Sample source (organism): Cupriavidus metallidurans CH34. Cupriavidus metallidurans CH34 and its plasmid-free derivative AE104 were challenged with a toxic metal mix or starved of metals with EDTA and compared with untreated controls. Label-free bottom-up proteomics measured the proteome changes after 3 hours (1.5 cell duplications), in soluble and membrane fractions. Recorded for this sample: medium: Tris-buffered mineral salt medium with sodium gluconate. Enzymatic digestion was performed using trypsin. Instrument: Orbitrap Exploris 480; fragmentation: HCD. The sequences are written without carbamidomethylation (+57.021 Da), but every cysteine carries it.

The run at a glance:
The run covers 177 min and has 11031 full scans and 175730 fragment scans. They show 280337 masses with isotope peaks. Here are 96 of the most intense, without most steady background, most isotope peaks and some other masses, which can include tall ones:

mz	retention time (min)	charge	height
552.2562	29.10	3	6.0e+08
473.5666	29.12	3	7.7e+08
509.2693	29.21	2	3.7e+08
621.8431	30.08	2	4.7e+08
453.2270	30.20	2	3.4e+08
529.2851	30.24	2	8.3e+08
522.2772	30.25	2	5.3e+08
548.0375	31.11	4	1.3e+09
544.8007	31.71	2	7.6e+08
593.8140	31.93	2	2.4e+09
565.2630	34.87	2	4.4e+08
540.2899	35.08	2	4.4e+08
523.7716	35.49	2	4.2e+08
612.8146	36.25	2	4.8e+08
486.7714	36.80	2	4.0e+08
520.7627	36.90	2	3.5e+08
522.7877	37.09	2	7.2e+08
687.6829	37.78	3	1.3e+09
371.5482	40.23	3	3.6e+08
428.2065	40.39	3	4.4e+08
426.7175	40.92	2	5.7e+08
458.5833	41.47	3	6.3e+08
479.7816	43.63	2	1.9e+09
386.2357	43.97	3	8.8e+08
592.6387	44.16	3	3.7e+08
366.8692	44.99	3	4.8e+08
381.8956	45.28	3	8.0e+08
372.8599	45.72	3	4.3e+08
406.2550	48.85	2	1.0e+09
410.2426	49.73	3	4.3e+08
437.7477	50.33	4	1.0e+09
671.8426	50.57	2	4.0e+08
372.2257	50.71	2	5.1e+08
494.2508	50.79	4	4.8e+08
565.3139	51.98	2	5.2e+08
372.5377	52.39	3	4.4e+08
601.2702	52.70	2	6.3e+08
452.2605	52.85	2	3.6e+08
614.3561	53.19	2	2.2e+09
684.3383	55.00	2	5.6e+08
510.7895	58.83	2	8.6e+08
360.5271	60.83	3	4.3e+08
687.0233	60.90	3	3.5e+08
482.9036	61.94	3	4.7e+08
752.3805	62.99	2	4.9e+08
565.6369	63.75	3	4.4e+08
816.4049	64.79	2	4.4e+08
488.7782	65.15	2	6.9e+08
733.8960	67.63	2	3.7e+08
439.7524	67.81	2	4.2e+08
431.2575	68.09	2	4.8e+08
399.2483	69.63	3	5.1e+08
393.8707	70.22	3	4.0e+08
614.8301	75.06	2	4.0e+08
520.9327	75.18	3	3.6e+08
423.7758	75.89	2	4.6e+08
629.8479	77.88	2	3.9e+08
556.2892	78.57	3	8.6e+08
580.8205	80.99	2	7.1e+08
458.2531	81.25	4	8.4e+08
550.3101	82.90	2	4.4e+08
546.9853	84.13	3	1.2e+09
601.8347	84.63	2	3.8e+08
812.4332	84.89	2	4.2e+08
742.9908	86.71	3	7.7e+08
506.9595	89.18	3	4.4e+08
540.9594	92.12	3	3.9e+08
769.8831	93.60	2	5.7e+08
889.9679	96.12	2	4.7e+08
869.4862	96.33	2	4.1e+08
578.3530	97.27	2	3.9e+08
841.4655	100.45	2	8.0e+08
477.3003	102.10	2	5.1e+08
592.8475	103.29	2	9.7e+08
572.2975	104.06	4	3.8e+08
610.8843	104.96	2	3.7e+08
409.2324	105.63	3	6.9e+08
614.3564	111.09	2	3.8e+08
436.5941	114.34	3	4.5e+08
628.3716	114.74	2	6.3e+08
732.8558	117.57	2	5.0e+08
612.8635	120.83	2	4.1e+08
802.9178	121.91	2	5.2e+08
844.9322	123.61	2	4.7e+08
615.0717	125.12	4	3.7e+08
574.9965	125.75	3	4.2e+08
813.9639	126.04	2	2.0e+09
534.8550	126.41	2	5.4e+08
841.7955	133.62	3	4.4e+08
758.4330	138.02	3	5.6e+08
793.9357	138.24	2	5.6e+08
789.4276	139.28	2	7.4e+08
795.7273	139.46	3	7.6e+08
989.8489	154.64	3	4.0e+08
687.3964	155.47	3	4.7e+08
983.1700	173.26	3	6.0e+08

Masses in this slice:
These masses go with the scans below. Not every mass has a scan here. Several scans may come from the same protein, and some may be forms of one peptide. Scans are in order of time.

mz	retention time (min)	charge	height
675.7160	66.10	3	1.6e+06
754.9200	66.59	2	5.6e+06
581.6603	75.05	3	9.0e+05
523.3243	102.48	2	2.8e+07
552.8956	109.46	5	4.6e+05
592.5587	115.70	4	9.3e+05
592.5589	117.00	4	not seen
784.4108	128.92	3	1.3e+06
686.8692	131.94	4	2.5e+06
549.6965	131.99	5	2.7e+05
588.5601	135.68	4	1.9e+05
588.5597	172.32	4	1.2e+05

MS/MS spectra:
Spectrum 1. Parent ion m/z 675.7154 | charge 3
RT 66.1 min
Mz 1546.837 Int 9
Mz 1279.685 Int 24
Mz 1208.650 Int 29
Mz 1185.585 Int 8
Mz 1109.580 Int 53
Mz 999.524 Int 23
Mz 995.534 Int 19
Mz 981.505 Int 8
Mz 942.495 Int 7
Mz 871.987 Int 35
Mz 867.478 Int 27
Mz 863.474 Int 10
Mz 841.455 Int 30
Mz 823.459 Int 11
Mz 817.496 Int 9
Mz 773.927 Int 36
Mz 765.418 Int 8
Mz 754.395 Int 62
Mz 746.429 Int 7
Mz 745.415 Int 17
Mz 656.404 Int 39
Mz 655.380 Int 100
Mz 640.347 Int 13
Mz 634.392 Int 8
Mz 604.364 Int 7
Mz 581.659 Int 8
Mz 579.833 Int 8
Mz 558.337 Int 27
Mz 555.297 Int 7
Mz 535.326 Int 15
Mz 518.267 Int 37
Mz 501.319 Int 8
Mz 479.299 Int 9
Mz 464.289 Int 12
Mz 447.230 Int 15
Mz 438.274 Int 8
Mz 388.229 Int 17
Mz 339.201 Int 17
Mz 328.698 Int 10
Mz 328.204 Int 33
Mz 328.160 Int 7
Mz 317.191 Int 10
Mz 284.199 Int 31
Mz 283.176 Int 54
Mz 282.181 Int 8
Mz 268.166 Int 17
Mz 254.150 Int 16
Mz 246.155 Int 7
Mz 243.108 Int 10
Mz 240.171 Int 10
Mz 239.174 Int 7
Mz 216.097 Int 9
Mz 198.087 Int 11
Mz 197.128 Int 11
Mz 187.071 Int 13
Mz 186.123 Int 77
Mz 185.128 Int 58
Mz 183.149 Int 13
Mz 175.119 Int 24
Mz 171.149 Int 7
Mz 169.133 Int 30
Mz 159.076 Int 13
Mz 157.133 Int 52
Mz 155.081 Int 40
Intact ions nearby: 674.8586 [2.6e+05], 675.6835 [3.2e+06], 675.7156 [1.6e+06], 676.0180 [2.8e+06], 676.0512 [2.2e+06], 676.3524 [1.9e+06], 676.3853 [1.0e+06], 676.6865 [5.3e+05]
Marked peaks: 175.119 (y1 +R) | 246.155 (y2 +A) | 447.230 (y4 +SN) | 518.267 (y5 +A) | 754.395 (y7 +VH) | 867.478 (y8 +I) | 995.534 (y9 +Q) | 1109.580 (y10 +N) | 555.297 (y10^2) | 1208.650 (y11 +V) | 1279.685 (y12 +A) | 640.347 (y12^2) | 745.415 (y14^2 +PI) | 1546.837 (y15 +G) | 773.927 (y15^2) | 823.459 (y16^2 +V) | 871.987 (y17^2 +P) | 581.659 (y17^3) | 155.081 (b2 +PG) | 283.176 (b3 +K) | 479.299 (b5 +PV) | 317.191 (b7^2 +GP) | 817.496 (b9 +IA) | 579.833 (b12^2 +VNQ) | 765.418 (y15-NH3^2) | 863.474 (y17-NH3^2) | 157.133 (internal IA-CO) | 159.076 (internal AS) | 169.133 (internal PV-CO) | 185.128 (internal IA) | 186.123 (internal GK) | 197.128 (internal PV) | 243.108 (internal NQ) | 254.150 (internal PVG) | 268.166 (internal GPI) | 282.181 (internal PIA) | 284.199 (internal IAV) | 339.201 (internal GPIA) | 464.289 (internal PVGPI) | 535.326 (internal PVGPIA)
Proposed peptide: PGKPVGPIAVNQIVHASNAR - 0.99
From: 2-nitropropane dioxygenase (nppD, Q1LRW8)

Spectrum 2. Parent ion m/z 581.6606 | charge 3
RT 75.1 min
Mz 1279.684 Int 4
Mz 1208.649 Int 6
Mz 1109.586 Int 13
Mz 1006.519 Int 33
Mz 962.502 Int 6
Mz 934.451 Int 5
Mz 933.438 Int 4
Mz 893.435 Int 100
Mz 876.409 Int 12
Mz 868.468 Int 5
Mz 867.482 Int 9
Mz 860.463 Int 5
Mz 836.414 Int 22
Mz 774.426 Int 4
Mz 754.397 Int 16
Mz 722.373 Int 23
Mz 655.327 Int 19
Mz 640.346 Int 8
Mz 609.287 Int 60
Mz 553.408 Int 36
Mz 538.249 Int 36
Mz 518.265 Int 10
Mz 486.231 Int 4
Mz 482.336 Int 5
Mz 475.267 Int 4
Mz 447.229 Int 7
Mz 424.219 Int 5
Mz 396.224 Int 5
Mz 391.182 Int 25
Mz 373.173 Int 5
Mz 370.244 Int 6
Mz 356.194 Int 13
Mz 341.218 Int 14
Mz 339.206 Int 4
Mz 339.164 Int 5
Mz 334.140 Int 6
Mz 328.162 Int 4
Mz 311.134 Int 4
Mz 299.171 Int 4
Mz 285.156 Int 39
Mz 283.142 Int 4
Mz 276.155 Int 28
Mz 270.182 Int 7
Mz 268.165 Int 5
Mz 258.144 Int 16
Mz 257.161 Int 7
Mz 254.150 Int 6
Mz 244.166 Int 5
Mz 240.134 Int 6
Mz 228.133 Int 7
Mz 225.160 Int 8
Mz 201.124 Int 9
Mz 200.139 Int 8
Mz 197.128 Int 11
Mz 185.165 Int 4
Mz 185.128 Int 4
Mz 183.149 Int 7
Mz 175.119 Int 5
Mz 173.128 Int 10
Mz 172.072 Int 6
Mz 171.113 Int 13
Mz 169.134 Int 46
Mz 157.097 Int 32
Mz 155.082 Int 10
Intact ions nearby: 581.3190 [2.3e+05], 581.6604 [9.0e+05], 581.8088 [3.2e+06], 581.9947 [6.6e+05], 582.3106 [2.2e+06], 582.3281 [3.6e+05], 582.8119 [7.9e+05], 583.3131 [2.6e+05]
Compared with scan 1, this peptide measures about 282.16 Da lighter. The peaks in common include scan 1's y4, y5, y7, y8, y10, y11, y12 and y12^2. Shifted by that mass: that scan's b5 to 197.128 (b2 here).
Marked peaks: 175.119 (y1 +R) | 447.229 (y4 +SNA) | 518.265 (y5 +A) | 655.327 (y6 +H) | 328.162 (y6^2) | 754.397 (y7 +V) | 867.482 (y8 +I) | 1109.586 (y10 +NQ) | 1208.649 (y11 +V) | 1279.684 (y12 +A) | 640.346 (y12^2) | 197.128 (b2 +PV) | 254.150 (b3 +G) | 169.134 (a2)
Proposed peptide: PVGPIAVNQIVHASNAR - 0.99
From: 2-nitropropane dioxygenase (nppD, Q1LRW8)

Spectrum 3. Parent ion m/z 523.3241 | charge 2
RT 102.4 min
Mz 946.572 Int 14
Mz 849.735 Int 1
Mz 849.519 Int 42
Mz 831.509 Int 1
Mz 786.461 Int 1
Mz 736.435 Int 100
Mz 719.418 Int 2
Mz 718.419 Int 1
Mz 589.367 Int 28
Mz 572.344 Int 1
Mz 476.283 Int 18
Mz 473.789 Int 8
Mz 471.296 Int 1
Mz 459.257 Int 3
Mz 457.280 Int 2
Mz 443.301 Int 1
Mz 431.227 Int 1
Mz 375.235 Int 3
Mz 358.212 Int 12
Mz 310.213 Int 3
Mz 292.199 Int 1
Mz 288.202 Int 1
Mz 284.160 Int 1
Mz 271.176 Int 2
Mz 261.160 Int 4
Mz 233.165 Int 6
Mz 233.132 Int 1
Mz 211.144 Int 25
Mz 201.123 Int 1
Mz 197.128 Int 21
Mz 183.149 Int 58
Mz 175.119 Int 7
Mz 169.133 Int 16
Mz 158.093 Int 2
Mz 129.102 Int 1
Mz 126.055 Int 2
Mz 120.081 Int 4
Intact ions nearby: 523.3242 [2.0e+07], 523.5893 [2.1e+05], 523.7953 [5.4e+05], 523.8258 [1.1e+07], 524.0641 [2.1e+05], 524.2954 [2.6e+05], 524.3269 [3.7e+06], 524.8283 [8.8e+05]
Marked peaks: 175.119 (y1 +R) | 288.202 (y2 +L) | 375.235 (y3 +S) | 476.283 (y4 +T) | 589.367 (y5 +I) | 736.435 (y6 +F) | 849.519 (y7 +I) | 946.572 (y8 +P) | 473.789 (y8^2) | 197.128 (b2 +VP) | 310.213 (b3 +I) | 457.280 (b4 +F) | 158.093 (y1-NH3) | 271.176 (y2-NH3) | 358.212 (y3-NH3) | 459.257 (y4-NH3) | 572.344 (y5-NH3) | 718.419 (y6-H2O) | 831.509 (y7-H2O) | 292.199 (b3-H2O) | 169.133 (a2) | 183.149 (internal PI-CO) | 201.123 (internal SL) | 211.144 (internal PI) | 233.165 (internal IF-CO) | 261.160 (internal IF) | 471.296 (internal PIFI) | 120.081 (immonium F)
Proposed peptide: VPIFITSLR - 0.99
From: 2-nitropropane dioxygenase (nppD, Q1LRW8)

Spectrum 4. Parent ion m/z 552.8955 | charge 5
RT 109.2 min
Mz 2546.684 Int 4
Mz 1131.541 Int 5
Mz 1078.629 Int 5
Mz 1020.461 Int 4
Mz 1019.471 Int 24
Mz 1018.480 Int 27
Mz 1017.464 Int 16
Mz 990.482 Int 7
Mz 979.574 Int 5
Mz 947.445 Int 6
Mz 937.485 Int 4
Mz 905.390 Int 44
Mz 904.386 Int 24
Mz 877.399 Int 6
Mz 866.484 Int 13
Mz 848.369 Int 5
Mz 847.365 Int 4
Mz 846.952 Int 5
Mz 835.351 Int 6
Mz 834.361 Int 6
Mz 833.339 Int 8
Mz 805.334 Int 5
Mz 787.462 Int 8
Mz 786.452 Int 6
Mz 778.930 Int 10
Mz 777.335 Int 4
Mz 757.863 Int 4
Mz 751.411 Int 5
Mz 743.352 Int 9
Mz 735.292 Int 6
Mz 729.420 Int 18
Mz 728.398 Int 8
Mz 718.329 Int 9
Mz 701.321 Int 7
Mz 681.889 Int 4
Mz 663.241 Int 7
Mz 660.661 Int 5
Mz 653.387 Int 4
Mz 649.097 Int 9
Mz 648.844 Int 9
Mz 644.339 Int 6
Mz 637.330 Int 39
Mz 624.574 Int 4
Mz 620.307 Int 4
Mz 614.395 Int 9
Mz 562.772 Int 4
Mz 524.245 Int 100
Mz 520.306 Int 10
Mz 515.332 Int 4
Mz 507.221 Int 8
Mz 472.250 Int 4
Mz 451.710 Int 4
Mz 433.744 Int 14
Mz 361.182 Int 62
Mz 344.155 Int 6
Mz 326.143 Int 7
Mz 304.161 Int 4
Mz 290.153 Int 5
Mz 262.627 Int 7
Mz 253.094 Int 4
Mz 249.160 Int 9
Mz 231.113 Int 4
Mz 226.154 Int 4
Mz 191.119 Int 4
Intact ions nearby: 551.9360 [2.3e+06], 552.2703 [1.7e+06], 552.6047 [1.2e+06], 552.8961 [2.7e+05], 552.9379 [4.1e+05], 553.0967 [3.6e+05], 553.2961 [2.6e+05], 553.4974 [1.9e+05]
Marked peaks: 515.332 (y4) | 614.395 (y5 +V) | 729.420 (y6 +D) | 866.484 (y7 +H) | 433.744 (y7^2) | 979.574 (y8 +L) | 1078.629 (y9 +V) | 653.387 (y12^2 +GGI) | 846.952 (y15^2 +HSY)
Proposed peptide: APPKEM(ox)IDAVHSYGGIVLHDVINIR - 0.90
From: 2-nitropropane dioxygenase (nppD, Q1LRW8)

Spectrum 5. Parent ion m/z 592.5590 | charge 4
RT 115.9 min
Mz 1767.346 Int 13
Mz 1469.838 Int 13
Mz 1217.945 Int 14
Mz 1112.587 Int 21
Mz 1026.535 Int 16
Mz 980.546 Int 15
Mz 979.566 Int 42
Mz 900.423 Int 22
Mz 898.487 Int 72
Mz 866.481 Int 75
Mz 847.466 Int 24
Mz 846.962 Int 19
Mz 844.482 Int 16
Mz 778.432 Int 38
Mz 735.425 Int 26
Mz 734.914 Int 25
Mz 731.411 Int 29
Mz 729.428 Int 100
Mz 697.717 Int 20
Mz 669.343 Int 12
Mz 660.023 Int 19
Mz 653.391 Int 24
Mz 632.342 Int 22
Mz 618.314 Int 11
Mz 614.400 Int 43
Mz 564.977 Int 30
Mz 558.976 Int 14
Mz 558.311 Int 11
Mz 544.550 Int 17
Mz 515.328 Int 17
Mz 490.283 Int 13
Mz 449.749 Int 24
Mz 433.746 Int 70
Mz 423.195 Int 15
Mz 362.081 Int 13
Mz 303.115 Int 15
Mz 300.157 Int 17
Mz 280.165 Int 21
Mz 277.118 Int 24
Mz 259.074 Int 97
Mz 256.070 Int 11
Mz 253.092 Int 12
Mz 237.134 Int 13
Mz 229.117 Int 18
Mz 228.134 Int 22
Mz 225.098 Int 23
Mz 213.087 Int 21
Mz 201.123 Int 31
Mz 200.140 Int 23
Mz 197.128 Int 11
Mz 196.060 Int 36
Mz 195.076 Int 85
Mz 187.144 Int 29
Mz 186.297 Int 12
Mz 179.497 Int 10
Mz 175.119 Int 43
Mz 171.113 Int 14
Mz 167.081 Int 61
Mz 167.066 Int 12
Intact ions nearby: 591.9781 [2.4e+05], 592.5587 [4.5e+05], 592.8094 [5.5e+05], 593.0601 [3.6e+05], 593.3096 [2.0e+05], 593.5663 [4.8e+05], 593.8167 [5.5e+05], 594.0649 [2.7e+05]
Against scan 4, the neutral mass is about 393.23 Da lighter. Shared peaks include scan 4's y4, y5, y6, y7, y7^2, y8, y12^2 and y15^2.
Marked peaks: 175.119 (y1 +R) | 515.328 (y4 +INI) | 614.400 (y5 +V) | 729.428 (y6 +D) | 866.481 (y7 +H) | 433.746 (y7^2) | 979.566 (y8 +L) | 490.283 (y8^2) | 653.391 (y12^2) | 734.914 (y13^2 +Y) | 778.432 (y14^2 +S) | 846.962 (y15^2 +H) | 564.977 (y15^3) | 660.023 (y18^3 +DAV) | 697.717 (y19^3 +I) | 213.087 (b2-CH4SO) | 259.074 (b2-H2O) | 171.113 (internal AV) | 200.140 (internal IN-CO) | 201.123 (internal ID-CO) | 225.098 (internal HS) | 228.134 (internal IN) | 229.117 (internal ID) | 237.134 (internal VH) | 253.092 (internal HD) | 300.157 (internal IDA) | 423.195 (internal DAVH) | 847.466 (y15^2 13C)
Proposed peptide: EM(ox)IDAVHSYGGIVLHDVINIR - 0.99
From: 2-nitropropane dioxygenase (nppD, Q1LRW8)

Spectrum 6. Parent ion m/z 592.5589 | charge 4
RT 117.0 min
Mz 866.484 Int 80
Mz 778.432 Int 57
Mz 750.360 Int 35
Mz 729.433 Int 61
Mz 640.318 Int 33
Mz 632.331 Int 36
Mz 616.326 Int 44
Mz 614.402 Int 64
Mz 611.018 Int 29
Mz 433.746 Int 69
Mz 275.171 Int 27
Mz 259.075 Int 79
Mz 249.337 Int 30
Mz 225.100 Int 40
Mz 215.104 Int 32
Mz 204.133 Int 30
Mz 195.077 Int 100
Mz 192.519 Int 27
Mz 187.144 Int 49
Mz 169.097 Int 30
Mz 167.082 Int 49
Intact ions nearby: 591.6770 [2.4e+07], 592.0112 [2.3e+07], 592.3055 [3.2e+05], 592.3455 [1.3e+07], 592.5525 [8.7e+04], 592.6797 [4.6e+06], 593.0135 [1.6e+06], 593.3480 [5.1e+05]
Same precursor as scan 5. The peaks in common include scan 5's y5, y7, y7^2 and y14^2.
Marked peaks: 614.402 (y5) | 866.484 (y7 +HD) | 433.746 (y7^2) | 778.432 (y14^2) | 259.075 (b2-H2O) | 215.104 (internal DV) | 225.100 (internal HS)
Proposed peptide: EM(ox)IDAVHSYGGIVLHDVINIR - 0.60 or something unlisted - 0.40
From: 2-nitropropane dioxygenase (nppD, Q1LRW8), if the peptide is right

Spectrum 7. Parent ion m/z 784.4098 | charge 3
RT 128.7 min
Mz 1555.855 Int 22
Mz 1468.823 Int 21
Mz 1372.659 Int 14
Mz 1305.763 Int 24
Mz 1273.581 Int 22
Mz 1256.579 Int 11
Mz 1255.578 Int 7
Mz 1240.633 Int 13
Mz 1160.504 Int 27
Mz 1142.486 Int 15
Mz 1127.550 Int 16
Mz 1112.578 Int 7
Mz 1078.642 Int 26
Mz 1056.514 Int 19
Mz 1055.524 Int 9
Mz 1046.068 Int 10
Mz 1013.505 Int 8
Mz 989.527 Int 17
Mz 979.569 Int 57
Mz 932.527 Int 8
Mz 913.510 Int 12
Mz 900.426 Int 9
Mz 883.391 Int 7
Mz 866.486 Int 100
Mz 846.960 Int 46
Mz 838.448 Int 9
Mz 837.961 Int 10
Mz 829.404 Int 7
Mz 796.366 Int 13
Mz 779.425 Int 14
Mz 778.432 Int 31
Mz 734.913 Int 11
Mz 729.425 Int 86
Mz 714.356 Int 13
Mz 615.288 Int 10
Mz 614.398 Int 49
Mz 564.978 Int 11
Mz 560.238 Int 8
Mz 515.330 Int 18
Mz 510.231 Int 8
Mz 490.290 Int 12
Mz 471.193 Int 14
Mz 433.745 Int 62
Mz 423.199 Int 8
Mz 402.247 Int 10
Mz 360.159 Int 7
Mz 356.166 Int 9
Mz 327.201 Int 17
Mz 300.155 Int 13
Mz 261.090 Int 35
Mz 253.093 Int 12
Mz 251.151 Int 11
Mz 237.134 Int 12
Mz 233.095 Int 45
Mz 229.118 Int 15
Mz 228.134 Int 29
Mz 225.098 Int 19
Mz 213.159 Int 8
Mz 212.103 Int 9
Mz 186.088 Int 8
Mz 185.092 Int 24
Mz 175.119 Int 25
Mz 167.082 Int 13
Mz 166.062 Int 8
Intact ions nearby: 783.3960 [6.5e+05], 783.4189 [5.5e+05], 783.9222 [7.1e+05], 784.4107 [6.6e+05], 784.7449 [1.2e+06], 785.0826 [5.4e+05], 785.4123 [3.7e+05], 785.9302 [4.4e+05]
Against scan 5, this peptide measures about 16.00 Da lighter. Recurring here: that scan's y6, y7, y7^2, y8, y8^2, y13^2, y14^2 and y15^2.
Marked peaks: 175.119 (y1 +R) | 402.247 (y3 +NI) | 515.330 (y4 +I) | 614.398 (y5 +V) | 729.425 (y6 +D) | 866.486 (y7 +H) | 433.745 (y7^2) | 979.569 (y8 +L) | 490.290 (y8^2) | 1078.642 (y9 +V) | 1305.763 (y12 +GGI) | 1468.823 (y13 +Y) | 734.913 (y13^2) | 1555.855 (y14 +S) | 778.432 (y14^2) | 846.960 (y15^2 +H) | 989.527 (y18^2 +DAV) | 1046.068 (y19^2 +I) | 261.090 (b2 +EM) | 560.238 (b5 +IDA) | 796.366 (b7 +VH) | 883.391 (b8 +S) | 1160.504 (b11 +YGG) | 1273.581 (b12 +I) | 1372.659 (b13 +V) | 837.961 (y15-H2O^2) | 838.448 (y15-NH3^2) | 356.166 (b3-H2O) | 471.193 (b4-H2O) | 1142.486 (b11-H2O) | 1255.578 (b12-H2O) | 233.095 (a2) | 213.159 (internal IV) | 225.098 (internal HS) | 228.134 (internal IN) | 229.118 (internal ID) | 237.134 (internal VH) | 251.151 (internal LH) | 253.093 (internal HD) | 300.155 (internal IDA) | 327.201 (internal VIN) | 360.159 (internal MID) | 423.199 (internal DAVH) | 1256.579 (b12-H2O 13C)
Proposed peptide: EMIDAVHSYGGIVLHDVINIR - 0.99
From: 2-nitropropane dioxygenase (nppD, Q1LRW8)

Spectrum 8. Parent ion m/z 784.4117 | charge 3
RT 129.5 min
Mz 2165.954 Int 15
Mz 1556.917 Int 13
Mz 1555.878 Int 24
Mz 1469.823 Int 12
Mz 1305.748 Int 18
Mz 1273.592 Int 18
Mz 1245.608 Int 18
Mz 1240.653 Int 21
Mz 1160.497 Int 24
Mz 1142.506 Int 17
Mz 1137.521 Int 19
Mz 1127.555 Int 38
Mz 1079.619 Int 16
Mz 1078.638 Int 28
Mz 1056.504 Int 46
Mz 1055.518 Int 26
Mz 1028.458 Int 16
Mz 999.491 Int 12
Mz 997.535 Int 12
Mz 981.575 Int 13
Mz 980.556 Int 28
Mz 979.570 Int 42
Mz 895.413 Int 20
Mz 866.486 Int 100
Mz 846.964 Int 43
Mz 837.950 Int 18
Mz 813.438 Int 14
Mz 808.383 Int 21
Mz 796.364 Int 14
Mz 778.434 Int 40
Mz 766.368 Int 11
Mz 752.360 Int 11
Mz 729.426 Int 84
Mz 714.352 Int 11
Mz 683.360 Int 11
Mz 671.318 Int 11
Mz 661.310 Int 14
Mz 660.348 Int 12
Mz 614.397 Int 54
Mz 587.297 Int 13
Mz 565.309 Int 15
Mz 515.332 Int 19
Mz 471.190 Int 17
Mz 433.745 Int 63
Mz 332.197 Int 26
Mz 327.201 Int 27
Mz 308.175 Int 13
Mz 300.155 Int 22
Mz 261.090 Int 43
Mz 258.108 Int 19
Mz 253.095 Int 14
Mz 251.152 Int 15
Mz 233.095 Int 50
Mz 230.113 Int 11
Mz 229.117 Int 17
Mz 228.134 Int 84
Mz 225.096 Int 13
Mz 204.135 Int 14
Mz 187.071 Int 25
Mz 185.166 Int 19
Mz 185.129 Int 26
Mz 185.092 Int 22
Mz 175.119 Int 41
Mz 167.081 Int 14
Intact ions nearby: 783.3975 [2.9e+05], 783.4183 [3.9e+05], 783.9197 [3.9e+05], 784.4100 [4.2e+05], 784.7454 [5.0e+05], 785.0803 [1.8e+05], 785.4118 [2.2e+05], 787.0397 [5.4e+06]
The same precursor as scan 7. Recurring here: that scan's y5, y6, y7, y7^2, y8, y9, y14^2 and y15^2.
Marked peaks: 175.119 (y1 +R) | 515.332 (y4 +INI) | 614.397 (y5 +V) | 729.426 (y6 +D) | 866.486 (y7 +H) | 433.745 (y7^2) | 979.570 (y8 +L) | 1078.638 (y9 +V) | 778.434 (y14^2) | 846.964 (y15^2 +H) | 261.090 (b2 +EM) | 796.364 (b7) | 1160.497 (b11) | 1273.592 (b12 +I) | 837.950 (y15-H2O^2) | 471.190 (b4-H2O) | 1028.458 (b9-H2O) | 1142.506 (b11-H2O) | 233.095 (a2) | 187.071 (internal DA) | 225.096 (internal HS) | 228.134 (internal IN) | 229.117 (internal ID) | 251.152 (internal LH) | 253.095 (internal HD) | 300.155 (internal IDA) | 327.201 (internal VIN)
Proposed peptide: EMIDAVHSYGGIVLHDVINIR - 0.99
From: 2-nitropropane dioxygenase (nppD, Q1LRW8)

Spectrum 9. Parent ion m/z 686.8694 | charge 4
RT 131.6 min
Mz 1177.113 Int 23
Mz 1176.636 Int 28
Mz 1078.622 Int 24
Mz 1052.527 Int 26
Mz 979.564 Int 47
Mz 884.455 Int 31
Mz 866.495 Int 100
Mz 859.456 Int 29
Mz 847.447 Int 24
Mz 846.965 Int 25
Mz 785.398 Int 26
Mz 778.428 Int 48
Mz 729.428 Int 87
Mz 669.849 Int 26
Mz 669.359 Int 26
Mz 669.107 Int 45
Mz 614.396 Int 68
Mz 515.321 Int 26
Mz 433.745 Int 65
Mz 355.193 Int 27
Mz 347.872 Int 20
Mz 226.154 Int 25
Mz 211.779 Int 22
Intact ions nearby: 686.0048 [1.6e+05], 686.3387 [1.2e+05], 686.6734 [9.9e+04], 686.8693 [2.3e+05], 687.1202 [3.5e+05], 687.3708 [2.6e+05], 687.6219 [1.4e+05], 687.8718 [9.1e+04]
Compared with scan 4, this peptide measures about 15.99 Da lighter. Recurring here: scan 4's y4, y5, y6, y7, y7^2, y8, y9 and y15^2.
Marked peaks: 515.321 (y4) | 614.396 (y5 +V) | 729.428 (y6 +D) | 866.495 (y7 +H) | 433.745 (y7^2) | 979.564 (y8 +L) | 1078.622 (y9 +V) | 778.428 (y14^2) | 846.965 (y15^2 +H) | 859.456 (y23^3) | 669.107 (y24^4 +P) | 1052.527 (b10) | 226.154 (internal PK) | 355.193 (internal PKE) | 669.359 (y24^4 13C)
Proposed peptide: APPKEMIDAVHSYGGIVLHDVINIR - 0.90
From: 2-nitropropane dioxygenase (nppD, Q1LRW8)

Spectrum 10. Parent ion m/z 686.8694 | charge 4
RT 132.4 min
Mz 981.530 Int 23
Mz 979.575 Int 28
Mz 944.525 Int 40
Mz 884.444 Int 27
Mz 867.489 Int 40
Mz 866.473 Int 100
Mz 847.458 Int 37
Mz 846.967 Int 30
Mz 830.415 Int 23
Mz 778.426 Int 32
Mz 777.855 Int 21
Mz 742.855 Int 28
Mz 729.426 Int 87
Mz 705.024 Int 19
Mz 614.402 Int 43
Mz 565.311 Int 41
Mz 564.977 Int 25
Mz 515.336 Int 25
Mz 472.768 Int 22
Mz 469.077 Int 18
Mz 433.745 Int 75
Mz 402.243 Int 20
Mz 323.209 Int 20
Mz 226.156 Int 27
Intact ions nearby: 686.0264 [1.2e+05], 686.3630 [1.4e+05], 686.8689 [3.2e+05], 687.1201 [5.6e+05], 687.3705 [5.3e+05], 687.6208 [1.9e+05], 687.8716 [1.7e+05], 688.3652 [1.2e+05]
Same precursor as scan 9. Shared peaks include that scan's y5, y6, y7^2, y8, y14^2 and y15^2.
Marked peaks: 402.243 (y3 +NIR) | 515.336 (y4 +I) | 614.402 (y5 +V) | 729.426 (y6 +D) | 866.473 (y7 +H) | 433.745 (y7^2) | 979.575 (y8 +L) | 778.426 (y14^2) | 846.967 (y15^2 +H) | 564.977 (y15^3) | 226.156 (internal PK) | 323.209 (internal PPK) | 565.311 (y15^3 13C)
Proposed peptide: APPKEMIDAVHSYGGIVLHDVINIR - 0.90
From: 2-nitropropane dioxygenase (nppD, Q1LRW8)

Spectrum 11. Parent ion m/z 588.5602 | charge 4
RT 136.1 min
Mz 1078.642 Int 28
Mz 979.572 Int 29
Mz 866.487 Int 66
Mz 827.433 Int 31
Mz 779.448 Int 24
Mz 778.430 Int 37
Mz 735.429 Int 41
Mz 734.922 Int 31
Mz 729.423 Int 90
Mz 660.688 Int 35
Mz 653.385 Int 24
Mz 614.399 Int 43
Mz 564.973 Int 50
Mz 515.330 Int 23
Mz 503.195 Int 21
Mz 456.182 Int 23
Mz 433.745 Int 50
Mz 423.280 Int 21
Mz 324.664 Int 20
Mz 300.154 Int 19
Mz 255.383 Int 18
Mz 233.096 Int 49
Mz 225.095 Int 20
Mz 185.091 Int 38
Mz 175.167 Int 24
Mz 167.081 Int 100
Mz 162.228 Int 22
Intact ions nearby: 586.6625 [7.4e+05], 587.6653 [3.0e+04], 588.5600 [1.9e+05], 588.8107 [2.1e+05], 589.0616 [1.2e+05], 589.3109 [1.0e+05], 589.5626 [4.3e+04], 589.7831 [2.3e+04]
The same neutral mass as scan 8, in a different charge state, but 7 min later. Shared peaks include scan 8's y4, y5, y6, y7, y7^2, y8, y9 and y14^2.
Marked peaks: 515.330 (y4) | 614.399 (y5 +V) | 729.423 (y6 +D) | 866.487 (y7 +H) | 433.745 (y7^2) | 979.572 (y8 +L) | 1078.642 (y9 +V) | 653.385 (y12^2 +GGI) | 734.922 (y13^2 +Y) | 778.430 (y14^2 +S) | 564.973 (y15^3 +H) | 233.096 (a2) | 300.154 (internal IDA) | 735.429 (y13^2 13C)
Proposed peptide: EMIDAVHSYGGIVLHDVINIR - 0.99
From: 2-nitropropane dioxygenase (nppD, Q1LRW8)

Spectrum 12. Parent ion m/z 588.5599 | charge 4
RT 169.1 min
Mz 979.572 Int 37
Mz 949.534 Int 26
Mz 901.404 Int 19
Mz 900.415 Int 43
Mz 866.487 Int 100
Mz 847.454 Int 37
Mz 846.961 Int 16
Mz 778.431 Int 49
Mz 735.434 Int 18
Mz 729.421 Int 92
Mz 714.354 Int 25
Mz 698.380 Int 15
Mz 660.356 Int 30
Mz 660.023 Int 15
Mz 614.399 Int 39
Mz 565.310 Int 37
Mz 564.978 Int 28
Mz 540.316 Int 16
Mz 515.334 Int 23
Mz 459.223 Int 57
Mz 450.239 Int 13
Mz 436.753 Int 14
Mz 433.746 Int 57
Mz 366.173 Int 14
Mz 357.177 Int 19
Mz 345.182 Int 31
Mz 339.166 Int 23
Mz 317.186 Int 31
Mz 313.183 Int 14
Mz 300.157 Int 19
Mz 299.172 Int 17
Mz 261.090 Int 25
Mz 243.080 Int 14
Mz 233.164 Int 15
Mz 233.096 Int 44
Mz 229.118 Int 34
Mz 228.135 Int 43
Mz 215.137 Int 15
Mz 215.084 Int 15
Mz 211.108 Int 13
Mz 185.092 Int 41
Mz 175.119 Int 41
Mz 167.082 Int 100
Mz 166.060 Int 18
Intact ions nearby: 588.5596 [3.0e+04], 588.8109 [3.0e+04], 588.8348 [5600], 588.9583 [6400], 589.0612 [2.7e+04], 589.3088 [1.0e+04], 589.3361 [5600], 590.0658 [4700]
The same precursor as scan 11, but 33 min later. Recurring here: that scan's y4, y5, y6, y7, y7^2, y8, y14^2 and y15^3.
Marked peaks: 175.119 (y1 +R) | 515.334 (y4 +INI) | 614.399 (y5 +V) | 729.421 (y6 +D) | 866.487 (y7 +H) | 433.746 (y7^2) | 979.572 (y8 +L) | 778.431 (y14^2) | 846.961 (y15^2 +H) | 564.978 (y15^3) | 660.023 (y18^3 +DAV) | 261.090 (b2 +EM) | 243.080 (b2-H2O) | 233.096 (a2) | 228.135 (internal IN) | 229.118 (internal ID) | 300.157 (internal IDA) | 565.310 (y15^3 13C) | 660.356 (y18^3 13C)
Proposed peptide: EMIDAVHSYGGIVLHDVINIR - 0.99
From: 2-nitropropane dioxygenase (nppD, Q1LRW8)

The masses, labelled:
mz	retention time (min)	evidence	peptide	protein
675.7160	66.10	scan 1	PGKPVGPIAVNQIVHASNAR	nppD
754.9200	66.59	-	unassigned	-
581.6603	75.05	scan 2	PVGPIAVNQIVHASNAR	nppD
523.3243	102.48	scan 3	VPIFITSLR	nppD
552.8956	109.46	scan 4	APPKEM(ox)IDAVHSYGGIVLHDVINIR	nppD
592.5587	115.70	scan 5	EM(ox)IDAVHSYGGIVLHDVINIR	nppD
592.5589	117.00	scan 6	EM(ox)IDAVHSYGGIVLHDVINIR (uncertain)	nppD, if the peptide is right
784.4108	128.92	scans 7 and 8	EMIDAVHSYGGIVLHDVINIR	nppD
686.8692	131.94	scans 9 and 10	APPKEMIDAVHSYGGIVLHDVINIR	nppD
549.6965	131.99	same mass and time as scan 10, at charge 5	APPKEMIDAVHSYGGIVLHDVINIR	nppD
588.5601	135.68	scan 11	EMIDAVHSYGGIVLHDVINIR	nppD
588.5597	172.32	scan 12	EMIDAVHSYGGIVLHDVINIR	nppD

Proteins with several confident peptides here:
- Scans 1, 2, 3, 4, 5, 7, 8, 9, 10, 11 and 12: 5 peptides of 2-nitropropane dioxygenase (nppD, Q1LRW8). These scans cover residues 74-93 and 106-139 of its 325 residues. Scan 6 may belong here too.